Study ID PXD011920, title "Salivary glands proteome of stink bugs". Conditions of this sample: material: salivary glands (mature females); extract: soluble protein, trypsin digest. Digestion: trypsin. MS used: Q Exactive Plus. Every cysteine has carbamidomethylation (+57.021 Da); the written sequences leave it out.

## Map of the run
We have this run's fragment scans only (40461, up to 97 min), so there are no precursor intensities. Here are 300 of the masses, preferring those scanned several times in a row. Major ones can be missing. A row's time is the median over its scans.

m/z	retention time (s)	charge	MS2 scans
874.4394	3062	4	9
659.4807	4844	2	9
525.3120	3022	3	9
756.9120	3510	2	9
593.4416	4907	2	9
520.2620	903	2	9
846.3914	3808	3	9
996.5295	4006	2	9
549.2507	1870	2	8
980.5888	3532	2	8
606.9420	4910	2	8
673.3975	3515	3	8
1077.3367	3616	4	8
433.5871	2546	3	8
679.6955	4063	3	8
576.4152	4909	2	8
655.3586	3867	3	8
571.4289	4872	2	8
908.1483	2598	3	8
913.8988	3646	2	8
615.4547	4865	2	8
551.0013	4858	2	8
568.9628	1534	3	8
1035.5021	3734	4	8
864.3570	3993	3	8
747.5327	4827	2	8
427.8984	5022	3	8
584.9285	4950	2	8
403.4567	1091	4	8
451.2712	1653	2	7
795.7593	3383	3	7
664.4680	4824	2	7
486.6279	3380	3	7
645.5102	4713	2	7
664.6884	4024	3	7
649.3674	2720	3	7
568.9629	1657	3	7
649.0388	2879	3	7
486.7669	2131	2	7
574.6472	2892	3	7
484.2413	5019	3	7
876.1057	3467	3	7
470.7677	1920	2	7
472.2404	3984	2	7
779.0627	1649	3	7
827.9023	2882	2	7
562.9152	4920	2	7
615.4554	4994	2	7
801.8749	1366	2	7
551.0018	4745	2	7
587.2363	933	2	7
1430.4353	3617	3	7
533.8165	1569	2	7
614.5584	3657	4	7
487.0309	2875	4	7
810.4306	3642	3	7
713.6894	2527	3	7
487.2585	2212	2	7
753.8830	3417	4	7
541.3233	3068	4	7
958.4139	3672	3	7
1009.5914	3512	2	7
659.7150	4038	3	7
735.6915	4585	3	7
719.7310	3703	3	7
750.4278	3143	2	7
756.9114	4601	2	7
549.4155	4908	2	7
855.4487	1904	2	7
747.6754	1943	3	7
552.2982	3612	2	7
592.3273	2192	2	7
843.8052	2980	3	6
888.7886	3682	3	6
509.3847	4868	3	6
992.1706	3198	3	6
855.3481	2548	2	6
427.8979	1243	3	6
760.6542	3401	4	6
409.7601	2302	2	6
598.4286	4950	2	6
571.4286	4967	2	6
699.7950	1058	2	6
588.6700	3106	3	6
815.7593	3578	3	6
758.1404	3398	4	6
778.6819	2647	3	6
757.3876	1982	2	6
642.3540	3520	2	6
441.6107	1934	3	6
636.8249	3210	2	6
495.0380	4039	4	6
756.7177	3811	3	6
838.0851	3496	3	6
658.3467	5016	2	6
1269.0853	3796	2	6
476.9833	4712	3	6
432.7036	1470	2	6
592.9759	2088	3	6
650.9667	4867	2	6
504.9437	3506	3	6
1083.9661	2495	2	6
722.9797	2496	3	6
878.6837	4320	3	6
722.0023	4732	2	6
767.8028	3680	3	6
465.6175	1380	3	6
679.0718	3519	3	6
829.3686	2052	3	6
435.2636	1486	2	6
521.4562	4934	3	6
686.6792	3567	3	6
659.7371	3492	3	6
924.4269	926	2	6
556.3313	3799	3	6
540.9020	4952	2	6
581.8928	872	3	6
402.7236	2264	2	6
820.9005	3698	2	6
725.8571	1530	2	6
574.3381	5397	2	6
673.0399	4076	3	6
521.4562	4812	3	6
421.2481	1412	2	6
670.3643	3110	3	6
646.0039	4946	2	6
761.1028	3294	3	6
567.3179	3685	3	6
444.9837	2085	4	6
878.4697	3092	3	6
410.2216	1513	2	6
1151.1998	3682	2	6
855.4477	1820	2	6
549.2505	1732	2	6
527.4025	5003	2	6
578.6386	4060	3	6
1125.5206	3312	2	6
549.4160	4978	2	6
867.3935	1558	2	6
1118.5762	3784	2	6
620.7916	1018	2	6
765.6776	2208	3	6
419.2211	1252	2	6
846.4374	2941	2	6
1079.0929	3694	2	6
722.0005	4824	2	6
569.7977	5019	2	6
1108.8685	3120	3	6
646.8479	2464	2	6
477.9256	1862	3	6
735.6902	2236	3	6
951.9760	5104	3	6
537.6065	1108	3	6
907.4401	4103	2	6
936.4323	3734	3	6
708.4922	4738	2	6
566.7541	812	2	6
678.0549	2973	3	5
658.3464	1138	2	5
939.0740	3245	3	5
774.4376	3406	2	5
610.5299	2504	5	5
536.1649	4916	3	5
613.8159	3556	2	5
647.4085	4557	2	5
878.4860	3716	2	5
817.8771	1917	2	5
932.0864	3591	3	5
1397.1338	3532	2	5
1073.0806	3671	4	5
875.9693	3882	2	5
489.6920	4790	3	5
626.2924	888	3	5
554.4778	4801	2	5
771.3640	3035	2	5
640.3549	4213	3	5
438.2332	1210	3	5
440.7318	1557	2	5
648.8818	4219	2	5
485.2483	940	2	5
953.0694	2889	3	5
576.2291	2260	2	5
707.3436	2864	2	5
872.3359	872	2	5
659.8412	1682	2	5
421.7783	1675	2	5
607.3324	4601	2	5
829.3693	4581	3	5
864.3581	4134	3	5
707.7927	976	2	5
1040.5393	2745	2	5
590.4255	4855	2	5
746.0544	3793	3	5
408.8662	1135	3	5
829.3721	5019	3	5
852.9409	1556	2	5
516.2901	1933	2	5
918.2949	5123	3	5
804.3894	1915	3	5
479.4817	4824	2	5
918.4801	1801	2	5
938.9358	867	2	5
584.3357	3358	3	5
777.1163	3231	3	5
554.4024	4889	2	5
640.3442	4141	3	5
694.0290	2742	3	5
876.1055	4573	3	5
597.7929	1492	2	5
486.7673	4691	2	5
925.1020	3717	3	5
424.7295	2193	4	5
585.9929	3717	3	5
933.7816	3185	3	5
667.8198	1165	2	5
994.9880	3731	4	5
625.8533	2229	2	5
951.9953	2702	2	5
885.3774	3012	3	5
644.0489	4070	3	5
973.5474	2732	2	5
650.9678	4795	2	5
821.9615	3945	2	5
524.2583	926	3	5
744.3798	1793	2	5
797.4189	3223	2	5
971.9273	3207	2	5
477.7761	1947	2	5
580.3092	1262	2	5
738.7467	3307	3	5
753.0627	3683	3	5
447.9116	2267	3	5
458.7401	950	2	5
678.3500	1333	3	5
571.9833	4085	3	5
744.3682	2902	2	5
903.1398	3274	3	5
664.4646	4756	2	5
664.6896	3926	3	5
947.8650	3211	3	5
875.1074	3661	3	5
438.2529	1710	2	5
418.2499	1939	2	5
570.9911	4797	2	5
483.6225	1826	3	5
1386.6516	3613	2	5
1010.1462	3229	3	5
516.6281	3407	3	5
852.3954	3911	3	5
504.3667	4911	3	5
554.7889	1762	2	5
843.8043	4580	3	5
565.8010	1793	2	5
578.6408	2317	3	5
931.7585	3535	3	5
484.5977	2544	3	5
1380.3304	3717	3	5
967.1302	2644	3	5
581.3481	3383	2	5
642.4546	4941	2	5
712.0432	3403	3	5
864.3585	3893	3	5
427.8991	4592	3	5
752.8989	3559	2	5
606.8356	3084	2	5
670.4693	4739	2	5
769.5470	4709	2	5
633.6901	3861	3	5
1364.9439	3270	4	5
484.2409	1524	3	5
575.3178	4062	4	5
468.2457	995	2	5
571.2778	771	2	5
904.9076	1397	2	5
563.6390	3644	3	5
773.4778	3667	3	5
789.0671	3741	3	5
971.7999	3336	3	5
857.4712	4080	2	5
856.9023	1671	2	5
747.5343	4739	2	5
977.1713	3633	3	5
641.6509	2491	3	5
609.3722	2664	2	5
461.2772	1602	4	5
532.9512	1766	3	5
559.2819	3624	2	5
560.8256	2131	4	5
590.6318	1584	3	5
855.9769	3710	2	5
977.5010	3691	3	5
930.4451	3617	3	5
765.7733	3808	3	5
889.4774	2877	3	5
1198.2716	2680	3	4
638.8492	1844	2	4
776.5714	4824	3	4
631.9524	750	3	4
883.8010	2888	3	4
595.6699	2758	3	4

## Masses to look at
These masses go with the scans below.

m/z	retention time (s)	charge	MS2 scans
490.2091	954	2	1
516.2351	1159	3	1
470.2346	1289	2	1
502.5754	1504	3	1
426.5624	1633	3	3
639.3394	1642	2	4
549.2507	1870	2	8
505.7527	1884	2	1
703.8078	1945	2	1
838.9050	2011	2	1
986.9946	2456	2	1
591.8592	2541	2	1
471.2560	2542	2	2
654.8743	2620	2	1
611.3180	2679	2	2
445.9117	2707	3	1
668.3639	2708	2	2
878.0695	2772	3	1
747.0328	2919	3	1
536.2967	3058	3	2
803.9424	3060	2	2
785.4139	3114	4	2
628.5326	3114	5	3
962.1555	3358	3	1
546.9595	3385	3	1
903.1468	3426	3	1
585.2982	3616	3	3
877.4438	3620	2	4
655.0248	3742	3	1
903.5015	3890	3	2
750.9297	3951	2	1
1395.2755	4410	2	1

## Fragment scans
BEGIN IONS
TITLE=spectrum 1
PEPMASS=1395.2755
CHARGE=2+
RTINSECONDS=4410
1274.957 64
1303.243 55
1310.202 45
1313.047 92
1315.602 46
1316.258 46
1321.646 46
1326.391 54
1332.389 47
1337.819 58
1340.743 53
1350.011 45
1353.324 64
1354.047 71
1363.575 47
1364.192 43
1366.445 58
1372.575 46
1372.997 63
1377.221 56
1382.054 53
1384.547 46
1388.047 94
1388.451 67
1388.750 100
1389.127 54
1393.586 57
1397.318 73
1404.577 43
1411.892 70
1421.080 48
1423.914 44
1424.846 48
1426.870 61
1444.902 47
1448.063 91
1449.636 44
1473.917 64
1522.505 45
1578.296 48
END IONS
Proposed peptides: unassigned

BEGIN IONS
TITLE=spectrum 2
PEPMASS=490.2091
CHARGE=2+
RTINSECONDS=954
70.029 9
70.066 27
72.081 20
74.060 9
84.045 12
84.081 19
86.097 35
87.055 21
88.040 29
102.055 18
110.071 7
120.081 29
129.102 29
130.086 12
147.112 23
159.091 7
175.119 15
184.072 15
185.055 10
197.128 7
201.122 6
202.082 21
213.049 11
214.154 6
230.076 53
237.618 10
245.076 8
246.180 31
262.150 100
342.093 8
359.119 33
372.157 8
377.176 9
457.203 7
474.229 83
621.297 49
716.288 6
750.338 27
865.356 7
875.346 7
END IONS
Proposed peptides: {"NDEFPDSR": "99%"}
Fragment assignments:
m/z 70.066: P immonium
m/z 84.045: E-H2O immonium
m/z 87.055: a1
m/z 88.040: D immonium
m/z 102.055: E immonium
m/z 120.081: F immonium
m/z 175.119: y1
m/z 202.082: a2
m/z 213.049: b2-NH3
m/z 230.076: b2
m/z 237.618: y4(2+)
m/z 245.076: internal DE
m/z 262.150: y2
m/z 342.093: b3-NH3
m/z 359.119: b3
m/z 377.176: y3
m/z 457.203: y4-NH3
m/z 474.229: y4
m/z 621.297: y5
m/z 750.338: y6

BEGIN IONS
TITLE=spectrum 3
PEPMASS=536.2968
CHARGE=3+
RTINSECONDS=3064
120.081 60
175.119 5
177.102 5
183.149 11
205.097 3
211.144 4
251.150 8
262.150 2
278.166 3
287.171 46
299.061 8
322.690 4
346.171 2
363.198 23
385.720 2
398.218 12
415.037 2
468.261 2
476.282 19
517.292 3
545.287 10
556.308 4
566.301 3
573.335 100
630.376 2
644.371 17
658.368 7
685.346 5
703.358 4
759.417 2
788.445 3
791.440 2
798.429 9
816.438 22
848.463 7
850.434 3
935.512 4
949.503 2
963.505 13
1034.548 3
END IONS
Proposed peptides: {"LHFFITGFAPLTSR": "99%"}
Fragment assignments:
m/z 120.081: F immonium
m/z 175.119: y1
m/z 177.102: internal GF-CO
m/z 183.149: internal PL-CO
m/z 205.097: internal GF
m/z 211.144: internal PL
m/z 251.150: b2
m/z 262.150: y2
m/z 278.166: y5-H2O(2+)
m/z 287.171: y5(2+)
m/z 322.690: y6(2+)
m/z 346.171: y3-NH3
m/z 363.198: y3
m/z 398.218: b3
m/z 476.282: y4
m/z 517.292: a4
m/z 545.287: b4
m/z 556.308: y5-NH3
m/z 566.301: b10(2+)
m/z 573.335: y5
m/z 630.376: a5
m/z 644.371: y6
m/z 658.368: b5
m/z 759.417: b6
m/z 788.445: a7
m/z 791.440: y7
m/z 798.429: b7-H2O
m/z 816.438: b7
m/z 848.463: y8
m/z 935.512: a8
m/z 949.503: y9
m/z 963.505: b8
m/z 1034.548: b9

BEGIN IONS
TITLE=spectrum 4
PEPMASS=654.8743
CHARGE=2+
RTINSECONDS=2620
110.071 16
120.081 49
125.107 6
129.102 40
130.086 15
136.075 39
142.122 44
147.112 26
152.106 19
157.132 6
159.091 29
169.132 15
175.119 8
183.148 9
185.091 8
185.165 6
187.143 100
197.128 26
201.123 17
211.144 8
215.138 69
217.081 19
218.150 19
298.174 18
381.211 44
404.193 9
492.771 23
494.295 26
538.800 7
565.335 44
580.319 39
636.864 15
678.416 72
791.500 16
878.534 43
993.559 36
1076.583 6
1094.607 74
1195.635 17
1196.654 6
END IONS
Proposed peptides: {"LTTDSILALYAK": "99%"}
Fragment assignments:
m/z 129.102: y1-H2O
m/z 130.086: y1-NH3
m/z 136.075: Y immonium
m/z 147.112: y1
m/z 187.143: a2
m/z 197.128: b2-H2O
m/z 201.123: y2-NH3
m/z 215.138: b2
m/z 217.081: internal TD
m/z 218.150: y2
m/z 298.174: b3-H2O
m/z 381.211: y3
m/z 494.295: y4
m/z 538.800: y10-H2O(2+)
m/z 565.335: y5
m/z 678.416: y6
m/z 791.500: y7
m/z 878.534: y8
m/z 993.559: y9
m/z 1094.607: y10

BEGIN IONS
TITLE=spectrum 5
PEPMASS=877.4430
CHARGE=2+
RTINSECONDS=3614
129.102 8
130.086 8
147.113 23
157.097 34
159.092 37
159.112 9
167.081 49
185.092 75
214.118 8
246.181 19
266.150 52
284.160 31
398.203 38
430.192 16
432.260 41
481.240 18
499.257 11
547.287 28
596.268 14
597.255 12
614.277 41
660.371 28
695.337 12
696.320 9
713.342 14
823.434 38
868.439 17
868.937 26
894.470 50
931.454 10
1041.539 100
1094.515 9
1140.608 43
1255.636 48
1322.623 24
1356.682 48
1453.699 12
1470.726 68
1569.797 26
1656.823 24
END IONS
Proposed peptides: {"PSVNTDVFAYIDWVK": "99%"}
Fragment assignments:
m/z 129.102: y1-H2O
m/z 130.086: y1-NH3
m/z 147.113: y1
m/z 157.097: a2
m/z 159.092: W immonium
m/z 167.081: b2-H2O
m/z 185.092: b2
m/z 214.118: internal VN
m/z 246.181: y2
m/z 266.150: b3-H2O
m/z 284.160: b3
m/z 398.203: b4
m/z 430.192: internal VNTD
m/z 432.260: y3
m/z 481.240: b5-H2O
m/z 547.287: y4
m/z 596.268: b6-H2O
m/z 597.255: b6-NH3
m/z 614.277: b6
m/z 660.371: y5
m/z 695.337: b7-H2O
m/z 696.320: b7-NH3
m/z 713.342: b7
m/z 823.434: y6
m/z 868.439: parent-H2O(2+)
m/z 868.937: parent-NH3(2+)
m/z 894.470: y7
m/z 931.454: b9
m/z 1041.539: y8
m/z 1094.515: b10
m/z 1140.608: y9
m/z 1255.636: y10
m/z 1322.623: b12
m/z 1356.682: y11
m/z 1453.699: y12-NH3
m/z 1470.726: y12
m/z 1569.797: y13
m/z 1656.823: y14

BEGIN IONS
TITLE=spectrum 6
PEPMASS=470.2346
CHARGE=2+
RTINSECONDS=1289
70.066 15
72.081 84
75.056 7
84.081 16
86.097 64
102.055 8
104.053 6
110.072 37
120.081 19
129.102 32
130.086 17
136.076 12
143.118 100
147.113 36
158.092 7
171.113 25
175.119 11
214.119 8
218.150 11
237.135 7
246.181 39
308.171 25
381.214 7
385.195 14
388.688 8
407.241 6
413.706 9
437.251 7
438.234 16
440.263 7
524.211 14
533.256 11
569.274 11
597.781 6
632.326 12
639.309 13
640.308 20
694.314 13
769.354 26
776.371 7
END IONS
Proposed peptides: {"GIEAMGYAK": "99%"}
Fragment assignments:
m/z 84.081: K-NH3 immonium
m/z 86.097: L/I immonium
m/z 102.055: E immonium
m/z 104.053: M immonium
m/z 129.102: y1-H2O
m/z 130.086: y1-NH3
m/z 136.076: Y immonium
m/z 143.118: a2
m/z 147.113: y1
m/z 171.113: b2
m/z 218.150: y2
m/z 381.214: y3
m/z 438.234: y4
m/z 569.274: y5
m/z 640.308: y6
m/z 769.354: y7

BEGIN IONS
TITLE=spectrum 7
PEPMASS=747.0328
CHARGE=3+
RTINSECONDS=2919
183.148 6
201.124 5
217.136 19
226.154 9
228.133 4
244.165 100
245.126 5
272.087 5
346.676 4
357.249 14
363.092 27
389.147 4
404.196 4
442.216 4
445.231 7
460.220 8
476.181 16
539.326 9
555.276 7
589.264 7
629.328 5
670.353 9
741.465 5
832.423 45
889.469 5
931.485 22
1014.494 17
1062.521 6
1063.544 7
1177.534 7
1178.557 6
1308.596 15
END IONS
Proposed peptides: not identified

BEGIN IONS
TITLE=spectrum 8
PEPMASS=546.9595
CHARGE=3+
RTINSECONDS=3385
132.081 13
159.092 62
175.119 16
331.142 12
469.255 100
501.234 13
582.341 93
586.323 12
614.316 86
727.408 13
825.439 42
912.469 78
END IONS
Proposed peptides: {"KADEGLISGWLFFR": "99%"}
Fragment assignments:
m/z 159.092: W immonium
m/z 175.119: y1
m/z 331.142: internal SGW
m/z 469.255: y3
m/z 501.234: b5
m/z 582.341: y4
m/z 586.323: a6
m/z 614.316: b6
m/z 727.408: b7
m/z 825.439: y6
m/z 912.469: y7

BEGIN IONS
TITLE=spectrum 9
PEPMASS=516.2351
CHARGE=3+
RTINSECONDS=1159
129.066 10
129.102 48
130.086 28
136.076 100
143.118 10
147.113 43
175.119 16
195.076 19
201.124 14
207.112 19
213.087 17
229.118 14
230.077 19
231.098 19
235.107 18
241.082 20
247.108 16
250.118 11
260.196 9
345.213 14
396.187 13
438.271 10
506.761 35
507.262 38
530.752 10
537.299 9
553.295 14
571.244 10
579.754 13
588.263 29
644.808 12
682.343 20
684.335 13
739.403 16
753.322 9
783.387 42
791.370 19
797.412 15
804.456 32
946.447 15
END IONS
Proposed peptides: {"EEIDNYTEDYKK": "99%"}
Fragment assignments:
m/z 129.102: y1-H2O
m/z 130.086: y1-NH3
m/z 136.076: Y immonium
m/z 147.113: y1
m/z 201.124: internal ID-CO
m/z 229.118: internal ID
m/z 230.077: internal DN
m/z 231.098: a2
m/z 241.082: b2-H2O
m/z 438.271: y3
m/z 530.752: y8(2+)
m/z 553.295: y4
m/z 579.754: y9-NH3(2+)
m/z 588.263: y9(2+)
m/z 644.808: y10(2+)
m/z 682.343: y5
m/z 783.387: y6
m/z 946.447: y7

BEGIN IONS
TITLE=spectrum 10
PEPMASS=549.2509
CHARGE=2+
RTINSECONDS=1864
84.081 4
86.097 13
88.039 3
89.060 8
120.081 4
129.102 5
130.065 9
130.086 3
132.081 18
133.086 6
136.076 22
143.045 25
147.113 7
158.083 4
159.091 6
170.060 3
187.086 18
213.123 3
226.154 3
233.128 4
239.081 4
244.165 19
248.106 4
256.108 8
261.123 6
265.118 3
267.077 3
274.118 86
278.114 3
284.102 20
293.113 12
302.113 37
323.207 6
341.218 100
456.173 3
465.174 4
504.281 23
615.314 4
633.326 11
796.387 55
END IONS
Proposed peptides: {"DWYEYPPK": "99%"}
Fragment assignments:
m/z 84.081: K-NH3 immonium
m/z 88.039: a1
m/z 129.102: y1-H2O
m/z 130.086: y1-NH3
m/z 136.076: Y immonium
m/z 147.113: y1
m/z 159.091: W immonium
m/z 226.154: y2-H2O
m/z 233.128: internal YP-CO
m/z 244.165: y2
m/z 261.123: internal YP
m/z 265.118: internal YE-CO
m/z 274.118: a2
m/z 284.102: b2-H2O
m/z 293.113: internal YE
m/z 302.113: b2
m/z 323.207: y3-H2O
m/z 341.218: y3
m/z 456.173: internal YEY
m/z 465.174: b3
m/z 504.281: y4
m/z 615.314: y5-H2O
m/z 633.326: y5
m/z 796.387: y6

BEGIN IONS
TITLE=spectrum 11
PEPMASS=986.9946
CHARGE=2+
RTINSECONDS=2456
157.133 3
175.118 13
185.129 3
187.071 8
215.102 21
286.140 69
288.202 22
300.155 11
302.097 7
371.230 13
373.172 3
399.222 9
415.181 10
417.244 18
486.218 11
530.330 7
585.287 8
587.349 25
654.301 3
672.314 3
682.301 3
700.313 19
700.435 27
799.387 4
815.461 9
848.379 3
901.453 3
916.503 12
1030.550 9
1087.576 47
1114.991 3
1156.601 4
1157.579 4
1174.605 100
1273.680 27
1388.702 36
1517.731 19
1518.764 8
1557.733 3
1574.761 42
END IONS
Proposed peptides: unknown

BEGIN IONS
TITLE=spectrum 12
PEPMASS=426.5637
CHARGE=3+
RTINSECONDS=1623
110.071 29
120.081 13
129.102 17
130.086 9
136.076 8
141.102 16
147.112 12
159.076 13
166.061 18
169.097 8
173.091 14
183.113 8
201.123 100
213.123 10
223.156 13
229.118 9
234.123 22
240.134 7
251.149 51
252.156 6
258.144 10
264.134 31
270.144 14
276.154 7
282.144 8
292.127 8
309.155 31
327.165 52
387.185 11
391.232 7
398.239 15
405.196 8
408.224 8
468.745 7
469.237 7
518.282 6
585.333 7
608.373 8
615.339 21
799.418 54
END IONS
Proposed peptides: {"DLLHPSPIEEK": "99%"}
Fragment assignments:
m/z 110.071: H immonium
m/z 129.102: y1-H2O
m/z 130.086: y1-NH3
m/z 147.112: y1
m/z 201.123: a2
m/z 223.156: internal LH-CO
m/z 229.118: b2
m/z 240.134: b4(2+)
m/z 251.149: internal LH
m/z 258.144: y2-H2O
m/z 264.134: internal PSP-H2O
m/z 276.154: y2
m/z 282.144: internal PSP
m/z 387.185: y3-H2O
m/z 405.196: y3
m/z 468.745: y8(2+)
m/z 518.282: y4
m/z 615.339: y5
m/z 799.418: y7

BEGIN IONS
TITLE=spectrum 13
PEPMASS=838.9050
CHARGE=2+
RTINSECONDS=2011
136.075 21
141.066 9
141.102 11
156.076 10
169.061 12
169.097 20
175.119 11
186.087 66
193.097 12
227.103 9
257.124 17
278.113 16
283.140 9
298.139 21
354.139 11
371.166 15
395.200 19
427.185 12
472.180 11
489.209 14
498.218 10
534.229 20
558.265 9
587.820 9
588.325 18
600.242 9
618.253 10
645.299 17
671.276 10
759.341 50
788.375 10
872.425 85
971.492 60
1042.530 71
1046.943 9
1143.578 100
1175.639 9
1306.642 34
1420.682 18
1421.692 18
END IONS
Proposed peptides: {"ANANYTAVINSYGYR": "99%"}
Fragment assignments:
m/z 136.075: Y immonium
m/z 169.061: b2-NH3
m/z 175.119: y1
m/z 186.087: b2
m/z 257.124: b3
m/z 278.113: internal NY
m/z 354.139: b4-NH3
m/z 371.166: b4
m/z 395.200: y3
m/z 534.229: b5
m/z 558.265: y4
m/z 618.253: b6-NH3
m/z 645.299: y5
m/z 759.341: y6
m/z 872.425: y7
m/z 971.492: y8
m/z 1042.530: y9
m/z 1143.578: y10
m/z 1306.642: y11
m/z 1420.682: y12
m/z 1421.692: y12 iso1

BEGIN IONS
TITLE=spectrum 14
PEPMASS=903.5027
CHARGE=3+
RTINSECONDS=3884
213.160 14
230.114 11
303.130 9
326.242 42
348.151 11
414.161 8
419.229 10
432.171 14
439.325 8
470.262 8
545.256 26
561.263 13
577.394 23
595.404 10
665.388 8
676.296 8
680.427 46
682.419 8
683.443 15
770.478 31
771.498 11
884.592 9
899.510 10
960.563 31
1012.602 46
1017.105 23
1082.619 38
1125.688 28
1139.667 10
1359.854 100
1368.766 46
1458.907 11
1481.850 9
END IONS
Proposed peptides: {"SDTQLMLNPSYVPQHLLVLATVLR": "90%"}
Fragment assignments:
m/z 230.114: internal TQ
m/z 414.161: b4-H2O
m/z 432.171: b4
m/z 545.256: b5
m/z 676.296: b6
m/z 680.427: y12(2+)
m/z 771.498: y7
m/z 884.592: y8
m/z 960.563: y17(2+)
m/z 1017.105: y18(2+)
m/z 1082.619: y19(2+)
m/z 1359.854: y12
m/z 1458.907: y13
Likely co-fragmented peptide: IVLLNEILESPILNVK (2+), giving b2 213.160, b3 326.242, b4 439.325, y6 683.443, y7 770.478, y9 1012.602, y10 1125.688, y12 1368.766, y13 1481.850

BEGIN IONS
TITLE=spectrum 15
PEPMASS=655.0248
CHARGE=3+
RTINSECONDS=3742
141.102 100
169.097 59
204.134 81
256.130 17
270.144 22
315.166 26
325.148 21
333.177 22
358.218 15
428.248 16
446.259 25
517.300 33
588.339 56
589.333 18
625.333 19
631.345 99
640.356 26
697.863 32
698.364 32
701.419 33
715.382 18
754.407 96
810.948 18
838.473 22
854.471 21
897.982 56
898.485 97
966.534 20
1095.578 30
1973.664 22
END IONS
Proposed peptides: {"APSSLLDALEQHLAALEGK": "90%"}
Fragment assignments:
m/z 141.102: a2
m/z 169.097: b2
m/z 204.134: y2
m/z 256.130: b3
m/z 315.166: y3-H2O
m/z 325.148: b4-H2O
m/z 333.177: y3
m/z 428.248: y4-H2O
m/z 446.259: y4
m/z 517.300: y5
m/z 588.339: y6
m/z 631.345: y12-H2O(2+)
m/z 640.356: y12(2+)
m/z 697.863: y13(2+)
m/z 698.364: y13(2+) iso1
m/z 701.419: y7
m/z 754.407: y14(2+)
m/z 810.948: y15(2+)
m/z 838.473: y8
m/z 854.471: y16(2+)
m/z 897.982: y17(2+)
m/z 898.485: y17(2+) iso1
m/z 966.534: y9
m/z 1095.578: y10

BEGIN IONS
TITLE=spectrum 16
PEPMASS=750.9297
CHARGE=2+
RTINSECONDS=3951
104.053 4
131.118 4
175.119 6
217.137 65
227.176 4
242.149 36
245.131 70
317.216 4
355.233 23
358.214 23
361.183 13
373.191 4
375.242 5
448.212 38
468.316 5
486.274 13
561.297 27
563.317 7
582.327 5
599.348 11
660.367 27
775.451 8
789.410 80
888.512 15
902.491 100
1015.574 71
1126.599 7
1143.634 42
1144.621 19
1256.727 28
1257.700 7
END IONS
Proposed peptides: {"MLLQLLEVLSGER": "99%"}
Fragment assignments:
m/z 104.053: M immonium
m/z 175.119: y1
m/z 217.137: a2
m/z 227.176: internal LL
m/z 242.149: internal LQ
m/z 245.131: b2
m/z 355.233: internal LLQ
m/z 358.214: b3
m/z 361.183: y3
m/z 448.212: y4
m/z 468.316: internal LLQL
m/z 486.274: b4
m/z 561.297: y5
m/z 563.317: y10-H2O(2+)
m/z 582.327: b5-NH3
m/z 599.348: b5
m/z 660.367: y6
m/z 789.410: y7
m/z 902.491: y8
m/z 1015.574: y9
m/z 1126.599: y10-NH3
m/z 1143.634: y10
m/z 1256.727: y11

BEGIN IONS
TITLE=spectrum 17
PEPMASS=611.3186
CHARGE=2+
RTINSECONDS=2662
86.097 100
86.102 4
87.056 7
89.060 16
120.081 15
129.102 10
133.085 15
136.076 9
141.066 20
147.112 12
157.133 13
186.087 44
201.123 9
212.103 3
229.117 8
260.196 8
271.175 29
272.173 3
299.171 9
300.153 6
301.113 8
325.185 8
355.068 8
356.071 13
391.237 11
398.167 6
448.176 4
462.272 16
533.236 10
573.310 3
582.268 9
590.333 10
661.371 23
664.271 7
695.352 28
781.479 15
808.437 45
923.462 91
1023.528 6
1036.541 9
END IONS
Proposed peptides: {"GGAIDFAQAMLK": "99%"}
Fragment assignments:
m/z 86.097: L/I immonium
m/z 87.056: a2
m/z 120.081: F immonium
m/z 129.102: y1-H2O
m/z 147.112: y1
m/z 186.087: b3
m/z 201.123: internal ID-CO
m/z 229.117: internal ID
m/z 260.196: y2
m/z 271.175: a4
m/z 299.171: b4
m/z 300.153: internal AID
m/z 391.237: y3
m/z 462.272: y4
m/z 573.310: y5-NH3
m/z 590.333: y5
m/z 661.371: y6
m/z 808.437: y7
m/z 923.462: y8
m/z 1036.541: y9

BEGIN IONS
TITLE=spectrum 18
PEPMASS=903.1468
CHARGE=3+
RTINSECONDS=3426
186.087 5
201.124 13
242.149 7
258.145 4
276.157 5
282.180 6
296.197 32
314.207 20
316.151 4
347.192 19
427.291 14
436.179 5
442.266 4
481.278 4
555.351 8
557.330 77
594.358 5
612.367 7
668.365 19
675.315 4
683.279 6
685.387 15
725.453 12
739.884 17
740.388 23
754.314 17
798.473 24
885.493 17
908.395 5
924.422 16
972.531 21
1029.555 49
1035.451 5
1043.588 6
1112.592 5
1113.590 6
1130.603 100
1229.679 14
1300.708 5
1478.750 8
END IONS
Proposed peptides: {"ISILQGIGNFSYNAVTGSSIQPLAEK": "99%"}
Fragment assignments:
m/z 186.087: internal QG
m/z 201.124: b2
m/z 242.149: internal LQ
m/z 258.145: y2-H2O
m/z 276.157: y2
m/z 282.180: internal PLA
m/z 296.197: b3-H2O
m/z 314.207: b3
m/z 347.192: y3
m/z 427.291: b4
m/z 436.179: internal SYNA
m/z 442.266: y4-H2O
m/z 555.351: b5
m/z 557.330: y5
m/z 594.358: b6-H2O
m/z 612.367: b6
m/z 668.365: y6-NH3
m/z 685.387: y6
m/z 725.453: b7
m/z 798.473: y7
m/z 885.493: y8
m/z 972.531: y9
m/z 1029.555: y10
m/z 1043.588: b10
m/z 1112.592: b11-H2O
m/z 1113.590: b11-NH3
m/z 1130.603: b11
m/z 1229.679: y12
m/z 1300.708: y13
m/z 1478.750: b14

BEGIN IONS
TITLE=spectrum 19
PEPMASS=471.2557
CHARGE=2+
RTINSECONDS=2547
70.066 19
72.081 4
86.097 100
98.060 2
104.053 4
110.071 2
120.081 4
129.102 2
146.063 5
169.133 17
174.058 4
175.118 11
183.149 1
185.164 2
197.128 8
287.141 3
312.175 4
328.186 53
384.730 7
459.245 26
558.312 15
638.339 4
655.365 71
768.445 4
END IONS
Proposed peptides: {"[Acetyl]-MLPVFHR": "99%"}
Fragment assignments:
m/z 70.066: P immonium
m/z 72.081: V immonium
m/z 86.097: L/I immonium
m/z 104.053: M immonium
m/z 110.071: H immonium
m/z 120.081: F immonium
m/z 146.063: a1
m/z 169.133: internal PV-CO
m/z 174.058: b1
m/z 175.118: y1
m/z 197.128: internal PV
m/z 287.141: b2
m/z 312.175: y2
m/z 328.186: y5(2+)
m/z 384.730: y6(2+)
m/z 459.245: y3
m/z 558.312: y4
m/z 638.339: y5-NH3
m/z 655.365: y5
m/z 768.445: y6

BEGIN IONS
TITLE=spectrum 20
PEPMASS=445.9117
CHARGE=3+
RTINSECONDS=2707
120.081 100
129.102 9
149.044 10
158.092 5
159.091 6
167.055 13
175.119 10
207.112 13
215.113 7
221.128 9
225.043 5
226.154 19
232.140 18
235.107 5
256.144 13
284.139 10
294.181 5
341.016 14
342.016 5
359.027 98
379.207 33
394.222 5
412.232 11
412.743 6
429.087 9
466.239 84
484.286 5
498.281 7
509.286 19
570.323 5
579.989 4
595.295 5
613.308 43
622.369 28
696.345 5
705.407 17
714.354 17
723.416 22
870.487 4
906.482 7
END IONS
Proposed peptides: {"KPWPLTFSFGR": "99%"}
Fragment assignments:
m/z 120.081: F immonium
m/z 158.092: y1-NH3
m/z 159.091: W immonium
m/z 175.119: y1
m/z 207.112: internal FS-CO
m/z 215.113: y2-NH3
m/z 226.154: b2
m/z 232.140: y2
m/z 235.107: internal FS
m/z 256.144: internal PW-CO
m/z 284.139: internal PW
m/z 379.207: y3
m/z 394.222: b3-H2O
m/z 412.232: b3
m/z 466.239: y4
m/z 509.286: b4
m/z 595.295: y5-H2O
m/z 613.308: y5
m/z 622.369: b5
m/z 696.345: y6-H2O
m/z 705.407: b6-H2O
m/z 714.354: y6
m/z 723.416: b6
m/z 870.487: b7
m/z 906.482: y8-H2O

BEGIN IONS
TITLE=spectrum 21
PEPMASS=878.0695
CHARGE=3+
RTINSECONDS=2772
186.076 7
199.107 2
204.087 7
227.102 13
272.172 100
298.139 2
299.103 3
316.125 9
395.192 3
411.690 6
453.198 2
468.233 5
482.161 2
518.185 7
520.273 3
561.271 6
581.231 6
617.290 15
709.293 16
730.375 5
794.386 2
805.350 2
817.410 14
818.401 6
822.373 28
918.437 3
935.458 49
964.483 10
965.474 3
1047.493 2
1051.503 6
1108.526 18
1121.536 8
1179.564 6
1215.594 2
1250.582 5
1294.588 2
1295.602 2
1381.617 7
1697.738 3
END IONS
Proposed peptides: {"HNDDVQLIWESDAGSFSITEDPR isolated at M+1": "99%"}
Fragment assignments:
m/z 272.172: y2
m/z 411.690: b7(2+)
m/z 468.233: b8(2+)
m/z 482.161: b4
m/z 518.185: internal WESD
m/z 561.271: b9(2+)
m/z 581.231: b5
m/z 617.290: y5
m/z 709.293: b6
m/z 730.375: y6
m/z 805.350: b7-NH3
m/z 817.410: y7
m/z 822.373: b7
m/z 918.437: b8-NH3
m/z 935.458: b8
m/z 964.483: y8
m/z 1051.503: y9
m/z 1108.526: y10
m/z 1121.536: b9
m/z 1179.564: y11
m/z 1250.582: b10
m/z 1294.588: y12
m/z 1295.602: y12 iso1
m/z 1381.617: y13

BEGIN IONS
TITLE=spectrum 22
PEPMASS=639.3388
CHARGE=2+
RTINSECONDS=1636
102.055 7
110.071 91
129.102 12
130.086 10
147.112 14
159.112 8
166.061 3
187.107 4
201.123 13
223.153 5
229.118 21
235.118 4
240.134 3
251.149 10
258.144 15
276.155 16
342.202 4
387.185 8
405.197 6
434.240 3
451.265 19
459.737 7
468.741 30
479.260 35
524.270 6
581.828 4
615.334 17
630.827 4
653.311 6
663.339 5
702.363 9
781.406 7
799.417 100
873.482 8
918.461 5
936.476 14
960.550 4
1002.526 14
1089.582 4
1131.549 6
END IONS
Same neutral mass as scan 12, in a different charge state and at about the same time. Recurring here: scan 12's b2, y1, y2, y3, y5, y7 and y8(2+).
Proposed peptides: {"DLLHPSPIEEK": "99%"}
Fragment assignments:
m/z 102.055: E immonium
m/z 110.071: H immonium
m/z 129.102: y1-H2O
m/z 130.086: y1-NH3
m/z 147.112: y1
m/z 201.123: a2
m/z 223.153: internal LH-CO
m/z 229.118: b2
m/z 235.118: internal HP
m/z 251.149: internal LH
m/z 258.144: y2-H2O
m/z 276.155: y2
m/z 342.202: b3
m/z 387.185: y3-H2O
m/z 405.197: y3
m/z 451.265: a4
m/z 459.737: y8-H2O(2+)
m/z 468.741: y8(2+)
m/z 479.260: b4
m/z 524.270: internal PSPIE
m/z 581.828: y10(2+)
m/z 615.334: y5
m/z 630.827: parent-NH3(2+)
m/z 653.311: internal PSPIEE
m/z 663.339: b6
m/z 702.363: y6
m/z 781.406: y7-H2O
m/z 799.417: y7
m/z 873.482: b8
m/z 918.461: y8-H2O
m/z 936.476: y8
m/z 1002.526: b9

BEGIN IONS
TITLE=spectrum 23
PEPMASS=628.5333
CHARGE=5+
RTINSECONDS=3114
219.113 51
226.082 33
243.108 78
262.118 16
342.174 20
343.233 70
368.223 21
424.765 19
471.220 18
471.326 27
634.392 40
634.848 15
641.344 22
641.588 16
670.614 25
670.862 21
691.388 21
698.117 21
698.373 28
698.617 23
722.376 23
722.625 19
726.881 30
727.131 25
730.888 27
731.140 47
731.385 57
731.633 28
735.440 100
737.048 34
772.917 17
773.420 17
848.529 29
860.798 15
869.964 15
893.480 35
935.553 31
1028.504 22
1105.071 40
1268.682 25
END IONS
Proposed peptides: {"AFNQVEIKPEMIGHYLGEFSLTYKPVK": "99%"}
Fragment assignments:
m/z 219.113: b2
m/z 243.108: internal NQ
m/z 262.118: internal FN
m/z 342.174: internal NQV
m/z 343.233: y3
m/z 368.223: y6(2+)
m/z 424.765: y7(2+)
m/z 471.220: internal NQVE
m/z 471.326: y4
m/z 634.392: y5
m/z 634.848: y11(2+)
m/z 691.388: y12(2+)
m/z 735.440: y6
m/z 737.048: y19(3+)
m/z 772.917: y13(2+)
m/z 773.420: y13(2+) iso1
m/z 848.529: y7
m/z 869.964: y15(2+)
m/z 893.480: y23(3+)
m/z 935.553: y8
m/z 1105.071: y19(2+)
m/z 1268.682: y11

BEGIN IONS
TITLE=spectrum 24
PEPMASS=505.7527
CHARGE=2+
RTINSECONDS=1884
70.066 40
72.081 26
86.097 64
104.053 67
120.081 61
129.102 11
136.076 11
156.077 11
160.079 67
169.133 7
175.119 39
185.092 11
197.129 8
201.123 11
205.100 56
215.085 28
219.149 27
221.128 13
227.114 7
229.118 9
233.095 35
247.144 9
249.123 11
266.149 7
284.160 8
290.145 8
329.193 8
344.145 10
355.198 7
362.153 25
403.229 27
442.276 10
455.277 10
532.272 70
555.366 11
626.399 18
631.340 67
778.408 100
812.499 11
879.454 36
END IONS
Proposed peptides: not identified
Some peaks fit a peptide that may have been co-isolated: VPSVAILPGR (2+), giving y1 175.119, b2 197.129, b3 284.160, y3 329.193, y4 442.276, y6 626.399, y8 812.499

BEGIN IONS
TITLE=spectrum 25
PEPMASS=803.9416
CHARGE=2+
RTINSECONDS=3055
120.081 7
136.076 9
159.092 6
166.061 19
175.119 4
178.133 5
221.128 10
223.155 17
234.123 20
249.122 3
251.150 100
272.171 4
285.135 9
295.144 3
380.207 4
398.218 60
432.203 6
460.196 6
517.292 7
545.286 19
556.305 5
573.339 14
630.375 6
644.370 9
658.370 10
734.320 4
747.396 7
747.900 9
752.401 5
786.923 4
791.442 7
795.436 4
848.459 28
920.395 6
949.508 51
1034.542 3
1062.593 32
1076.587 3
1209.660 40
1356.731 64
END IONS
Same neutral mass as scan 3, in a different charge state and at about the same time. The peaks in common include scan 3's b5, b9, y1, y5, y6, y7, y8 and y9.
Proposed peptides: {"LHFFITGFAPLTSR": "99%"}
Fragment assignments:
m/z 120.081: F immonium
m/z 175.119: y1
m/z 223.155: a2
m/z 251.150: b2
m/z 285.135: internal HF
m/z 295.144: internal FF
m/z 380.207: b3-H2O
m/z 398.218: b3
m/z 432.203: internal HFF
m/z 517.292: a4
m/z 545.286: b4
m/z 556.305: y5-NH3
m/z 573.339: y5
m/z 630.375: a5
m/z 644.370: y6
m/z 658.370: b5
m/z 747.396: y13(2+)
m/z 747.900: y13(2+) iso1
m/z 791.442: y7
m/z 848.459: y8
m/z 949.508: y9
m/z 1034.542: b9
m/z 1062.593: y10
m/z 1209.660: y11
m/z 1356.731: y12

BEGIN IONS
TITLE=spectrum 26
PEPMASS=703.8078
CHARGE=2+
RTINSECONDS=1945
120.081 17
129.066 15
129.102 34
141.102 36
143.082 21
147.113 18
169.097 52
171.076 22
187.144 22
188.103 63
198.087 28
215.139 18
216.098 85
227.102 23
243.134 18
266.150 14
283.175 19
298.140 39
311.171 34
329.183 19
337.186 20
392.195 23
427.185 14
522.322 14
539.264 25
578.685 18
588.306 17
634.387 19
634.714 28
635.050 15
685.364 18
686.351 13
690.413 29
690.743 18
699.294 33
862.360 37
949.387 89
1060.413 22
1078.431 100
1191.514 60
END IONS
Proposed peptides: {"NTLESYCFNMK": "99%"}
Fragment assignments:
m/z 120.081: F immonium
m/z 129.102: y1-H2O
m/z 147.113: y1
m/z 187.144: internal TL-CO
m/z 188.103: a2
m/z 198.087: b2-H2O
m/z 215.139: internal TL
m/z 216.098: b2
m/z 243.134: internal LE
m/z 311.171: b3-H2O
m/z 329.183: b3
m/z 392.195: y3
m/z 539.264: y4
m/z 699.294: y5
m/z 862.360: y6
m/z 949.387: y7
m/z 1060.413: y8-H2O
m/z 1078.431: y8
m/z 1191.514: y9

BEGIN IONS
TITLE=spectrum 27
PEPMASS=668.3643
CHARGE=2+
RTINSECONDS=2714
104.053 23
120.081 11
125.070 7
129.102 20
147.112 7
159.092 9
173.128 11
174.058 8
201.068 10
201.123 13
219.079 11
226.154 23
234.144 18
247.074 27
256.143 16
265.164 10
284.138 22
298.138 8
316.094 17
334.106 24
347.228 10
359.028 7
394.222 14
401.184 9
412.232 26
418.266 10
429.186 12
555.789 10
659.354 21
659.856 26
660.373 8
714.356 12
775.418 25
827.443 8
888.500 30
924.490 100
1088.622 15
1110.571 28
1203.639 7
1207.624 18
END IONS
The same neutral mass as scan 20, in a different charge state and at about the same time. Shared peaks include that scan's b2, b3 and y6.
Proposed peptides: {"KPWPLTFSFGR": "99%"}
Fragment assignments:
m/z 120.081: F immonium
m/z 159.092: W immonium
m/z 226.154: b2
m/z 256.143: internal PW-CO
m/z 284.138: internal PW
m/z 394.222: b3-H2O
m/z 412.232: b3
m/z 555.789: y9(2+)
m/z 659.354: parent-H2O(2+)
m/z 659.856: parent-NH3(2+)
m/z 714.356: y6
m/z 827.443: y7
m/z 924.490: y8
m/z 1110.571: y9
m/z 1207.624: y10

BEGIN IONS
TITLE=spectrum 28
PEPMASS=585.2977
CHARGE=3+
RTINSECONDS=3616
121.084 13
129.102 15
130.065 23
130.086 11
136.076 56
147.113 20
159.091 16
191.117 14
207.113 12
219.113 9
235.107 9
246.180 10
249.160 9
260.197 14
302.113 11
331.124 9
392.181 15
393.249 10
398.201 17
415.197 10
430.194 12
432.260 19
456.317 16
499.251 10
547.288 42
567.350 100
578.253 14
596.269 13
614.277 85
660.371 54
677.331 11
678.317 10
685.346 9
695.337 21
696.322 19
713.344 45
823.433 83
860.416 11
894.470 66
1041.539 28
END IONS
The same neutral mass as scan 5, in a different charge state and at about the same time. The peaks in common include scan 5's y1, y2, y3, y4, y5, y6, y7 and y8.
Proposed peptides: {"PSVNTDVFAYIDWVK": "99%"}
Fragment assignments:
m/z 129.102: y1-H2O
m/z 130.086: y1-NH3
m/z 136.076: Y immonium
m/z 147.113: y1
m/z 159.091: W immonium
m/z 191.117: internal FA-CO
m/z 207.113: internal AY-CO
m/z 219.113: internal FA
m/z 235.107: internal AY
m/z 246.180: y2
m/z 302.113: internal DW
m/z 331.124: internal NTD
m/z 392.181: internal YID
m/z 398.201: b4
m/z 415.197: internal IDW
m/z 430.194: internal VNTD
m/z 432.260: y3
m/z 499.251: b5
m/z 547.288: y4
m/z 596.269: b6-H2O
m/z 614.277: b6
m/z 660.371: y5
m/z 685.346: a7
m/z 695.337: b7-H2O
m/z 696.322: b7-NH3
m/z 713.344: b7
m/z 823.433: y6
m/z 860.416: b8
m/z 894.470: y7
m/z 1041.539: y8

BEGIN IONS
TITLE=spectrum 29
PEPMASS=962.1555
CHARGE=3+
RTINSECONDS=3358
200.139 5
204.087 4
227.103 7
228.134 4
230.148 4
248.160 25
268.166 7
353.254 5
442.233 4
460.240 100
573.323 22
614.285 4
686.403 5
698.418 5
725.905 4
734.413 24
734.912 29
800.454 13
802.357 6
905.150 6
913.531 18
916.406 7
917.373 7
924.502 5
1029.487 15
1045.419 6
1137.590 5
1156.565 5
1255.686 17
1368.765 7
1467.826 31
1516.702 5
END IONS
Proposed peptides: unknown

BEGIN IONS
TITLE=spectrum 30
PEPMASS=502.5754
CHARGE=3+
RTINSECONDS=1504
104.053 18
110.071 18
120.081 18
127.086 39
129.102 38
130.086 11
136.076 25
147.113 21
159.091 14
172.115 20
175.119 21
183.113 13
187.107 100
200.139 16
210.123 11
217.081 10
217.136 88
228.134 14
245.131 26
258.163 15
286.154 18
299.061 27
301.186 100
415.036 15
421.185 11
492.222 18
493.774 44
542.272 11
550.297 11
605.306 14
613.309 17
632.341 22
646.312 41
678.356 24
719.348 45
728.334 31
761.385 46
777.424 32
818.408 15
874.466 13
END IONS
Proposed peptides: {"DVDETKDWIQEK": "90%"}
Fragment assignments:
m/z 129.102: y1-H2O
m/z 130.086: y1-NH3
m/z 147.113: y1
m/z 159.091: W immonium
m/z 187.107: a2
m/z 646.312: y10(2+)
m/z 818.408: y6
Likely co-fragmented peptide: VWNLANCK (2+), giving b2 286.154, y3 421.185, y4 492.222, y5 605.306, y6 719.348

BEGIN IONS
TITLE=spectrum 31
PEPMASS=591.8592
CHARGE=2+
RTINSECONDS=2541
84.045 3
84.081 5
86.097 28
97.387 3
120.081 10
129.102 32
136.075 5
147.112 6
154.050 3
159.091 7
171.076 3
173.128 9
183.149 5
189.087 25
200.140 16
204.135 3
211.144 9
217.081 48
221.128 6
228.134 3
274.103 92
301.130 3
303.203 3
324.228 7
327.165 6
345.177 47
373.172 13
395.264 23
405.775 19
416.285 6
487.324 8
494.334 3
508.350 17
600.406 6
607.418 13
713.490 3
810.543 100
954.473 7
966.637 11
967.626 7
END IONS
Proposed peptides: {"SEGVPLIAIVGK": "99%"}
Fragment assignments:
m/z 84.045: E-H2O immonium
m/z 84.081: K-NH3 immonium
m/z 86.097: L/I immonium
m/z 129.102: y1-H2O
m/z 147.112: y1
m/z 183.149: internal PL-CO
m/z 189.087: a2
m/z 204.135: y2
m/z 211.144: internal PL
m/z 217.081: b2
m/z 274.103: b3
m/z 303.203: y3
m/z 324.228: internal PLI
m/z 345.177: a4
m/z 373.172: b4
m/z 395.264: internal PLIA
m/z 405.775: y8(2+)
m/z 416.285: y4
m/z 487.324: y5
m/z 508.350: internal PLIAI
m/z 600.406: y6
m/z 607.418: internal PLIAIV
m/z 713.490: y7
m/z 810.543: y8
m/z 966.637: y10

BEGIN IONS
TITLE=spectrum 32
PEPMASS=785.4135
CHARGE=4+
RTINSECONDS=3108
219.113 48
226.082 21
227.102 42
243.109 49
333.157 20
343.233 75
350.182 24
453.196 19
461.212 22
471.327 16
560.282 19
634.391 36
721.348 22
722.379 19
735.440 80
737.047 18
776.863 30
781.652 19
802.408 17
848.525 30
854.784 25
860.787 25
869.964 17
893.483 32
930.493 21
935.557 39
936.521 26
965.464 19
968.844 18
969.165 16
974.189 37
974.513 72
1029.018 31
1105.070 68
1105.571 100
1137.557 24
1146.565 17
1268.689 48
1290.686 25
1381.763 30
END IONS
The same neutral mass as scan 23, at another charge and at about the same time. Recurring here: that scan's y6, y7, y8, y11, y15(2+), y19(2+), y19(3+) and y23(3+).
Proposed peptides: {"AFNQVEIKPEMIGHYLGEFSLTYKPVK": "99%"}
Fragment assignments:
m/z 219.113: b2
m/z 227.102: internal PE
m/z 243.109: internal NQ
m/z 333.157: b3
m/z 343.233: y3
m/z 461.212: b4
m/z 471.327: y4
m/z 560.282: b5
m/z 634.391: y5
m/z 735.440: y6
m/z 737.047: y19(3+)
m/z 802.408: b7
m/z 848.525: y7
m/z 869.964: y15(2+)
m/z 893.483: y23(3+)
m/z 930.493: b8
m/z 935.557: y8
m/z 974.189: y25(3+)
m/z 1029.018: b18(2+)
m/z 1105.070: y19(2+)
m/z 1105.571: y19(2+) iso1
m/z 1137.557: b20-NH3(2+)
m/z 1268.689: y11
m/z 1381.763: y12

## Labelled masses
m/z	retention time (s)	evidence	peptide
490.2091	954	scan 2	NDEFPDSR
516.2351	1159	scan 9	EEIDNYTEDYKK
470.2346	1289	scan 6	GIEAMGYAK
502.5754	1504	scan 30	DVDETKDWIQEK
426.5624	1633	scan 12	DLLHPSPIEEK
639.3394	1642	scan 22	DLLHPSPIEEK
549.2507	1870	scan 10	DWYEYPPK
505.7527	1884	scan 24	unknown
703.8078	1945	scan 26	NTLESYCFNMK
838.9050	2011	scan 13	ANANYTAVINSYGYR
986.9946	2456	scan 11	unknown
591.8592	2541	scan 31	SEGVPLIAIVGK
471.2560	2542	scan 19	[Acetyl]-MLPVFHR
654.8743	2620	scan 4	LTTDSILALYAK
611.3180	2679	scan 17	GGAIDFAQAMLK
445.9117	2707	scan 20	KPWPLTFSFGR
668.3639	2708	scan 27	KPWPLTFSFGR
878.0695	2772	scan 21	HNDDVQLIWESDAGSFSITEDPR isolated at M+1
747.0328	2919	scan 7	unknown
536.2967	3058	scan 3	LHFFITGFAPLTSR
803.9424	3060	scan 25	LHFFITGFAPLTSR
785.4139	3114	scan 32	AFNQVEIKPEMIGHYLGEFSLTYKPVK
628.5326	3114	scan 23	AFNQVEIKPEMIGHYLGEFSLTYKPVK
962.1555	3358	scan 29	unknown
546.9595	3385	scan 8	KADEGLISGWLFFR
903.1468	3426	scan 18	ISILQGIGNFSYNAVTGSSIQPLAEK
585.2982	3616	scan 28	PSVNTDVFAYIDWVK
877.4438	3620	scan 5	PSVNTDVFAYIDWVK
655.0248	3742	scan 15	APSSLLDALEQHLAALEGK
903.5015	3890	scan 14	SDTQLMLNPSYVPQHLLVLATVLR
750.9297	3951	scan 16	MLLQLLEVLSGER
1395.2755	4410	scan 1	unknown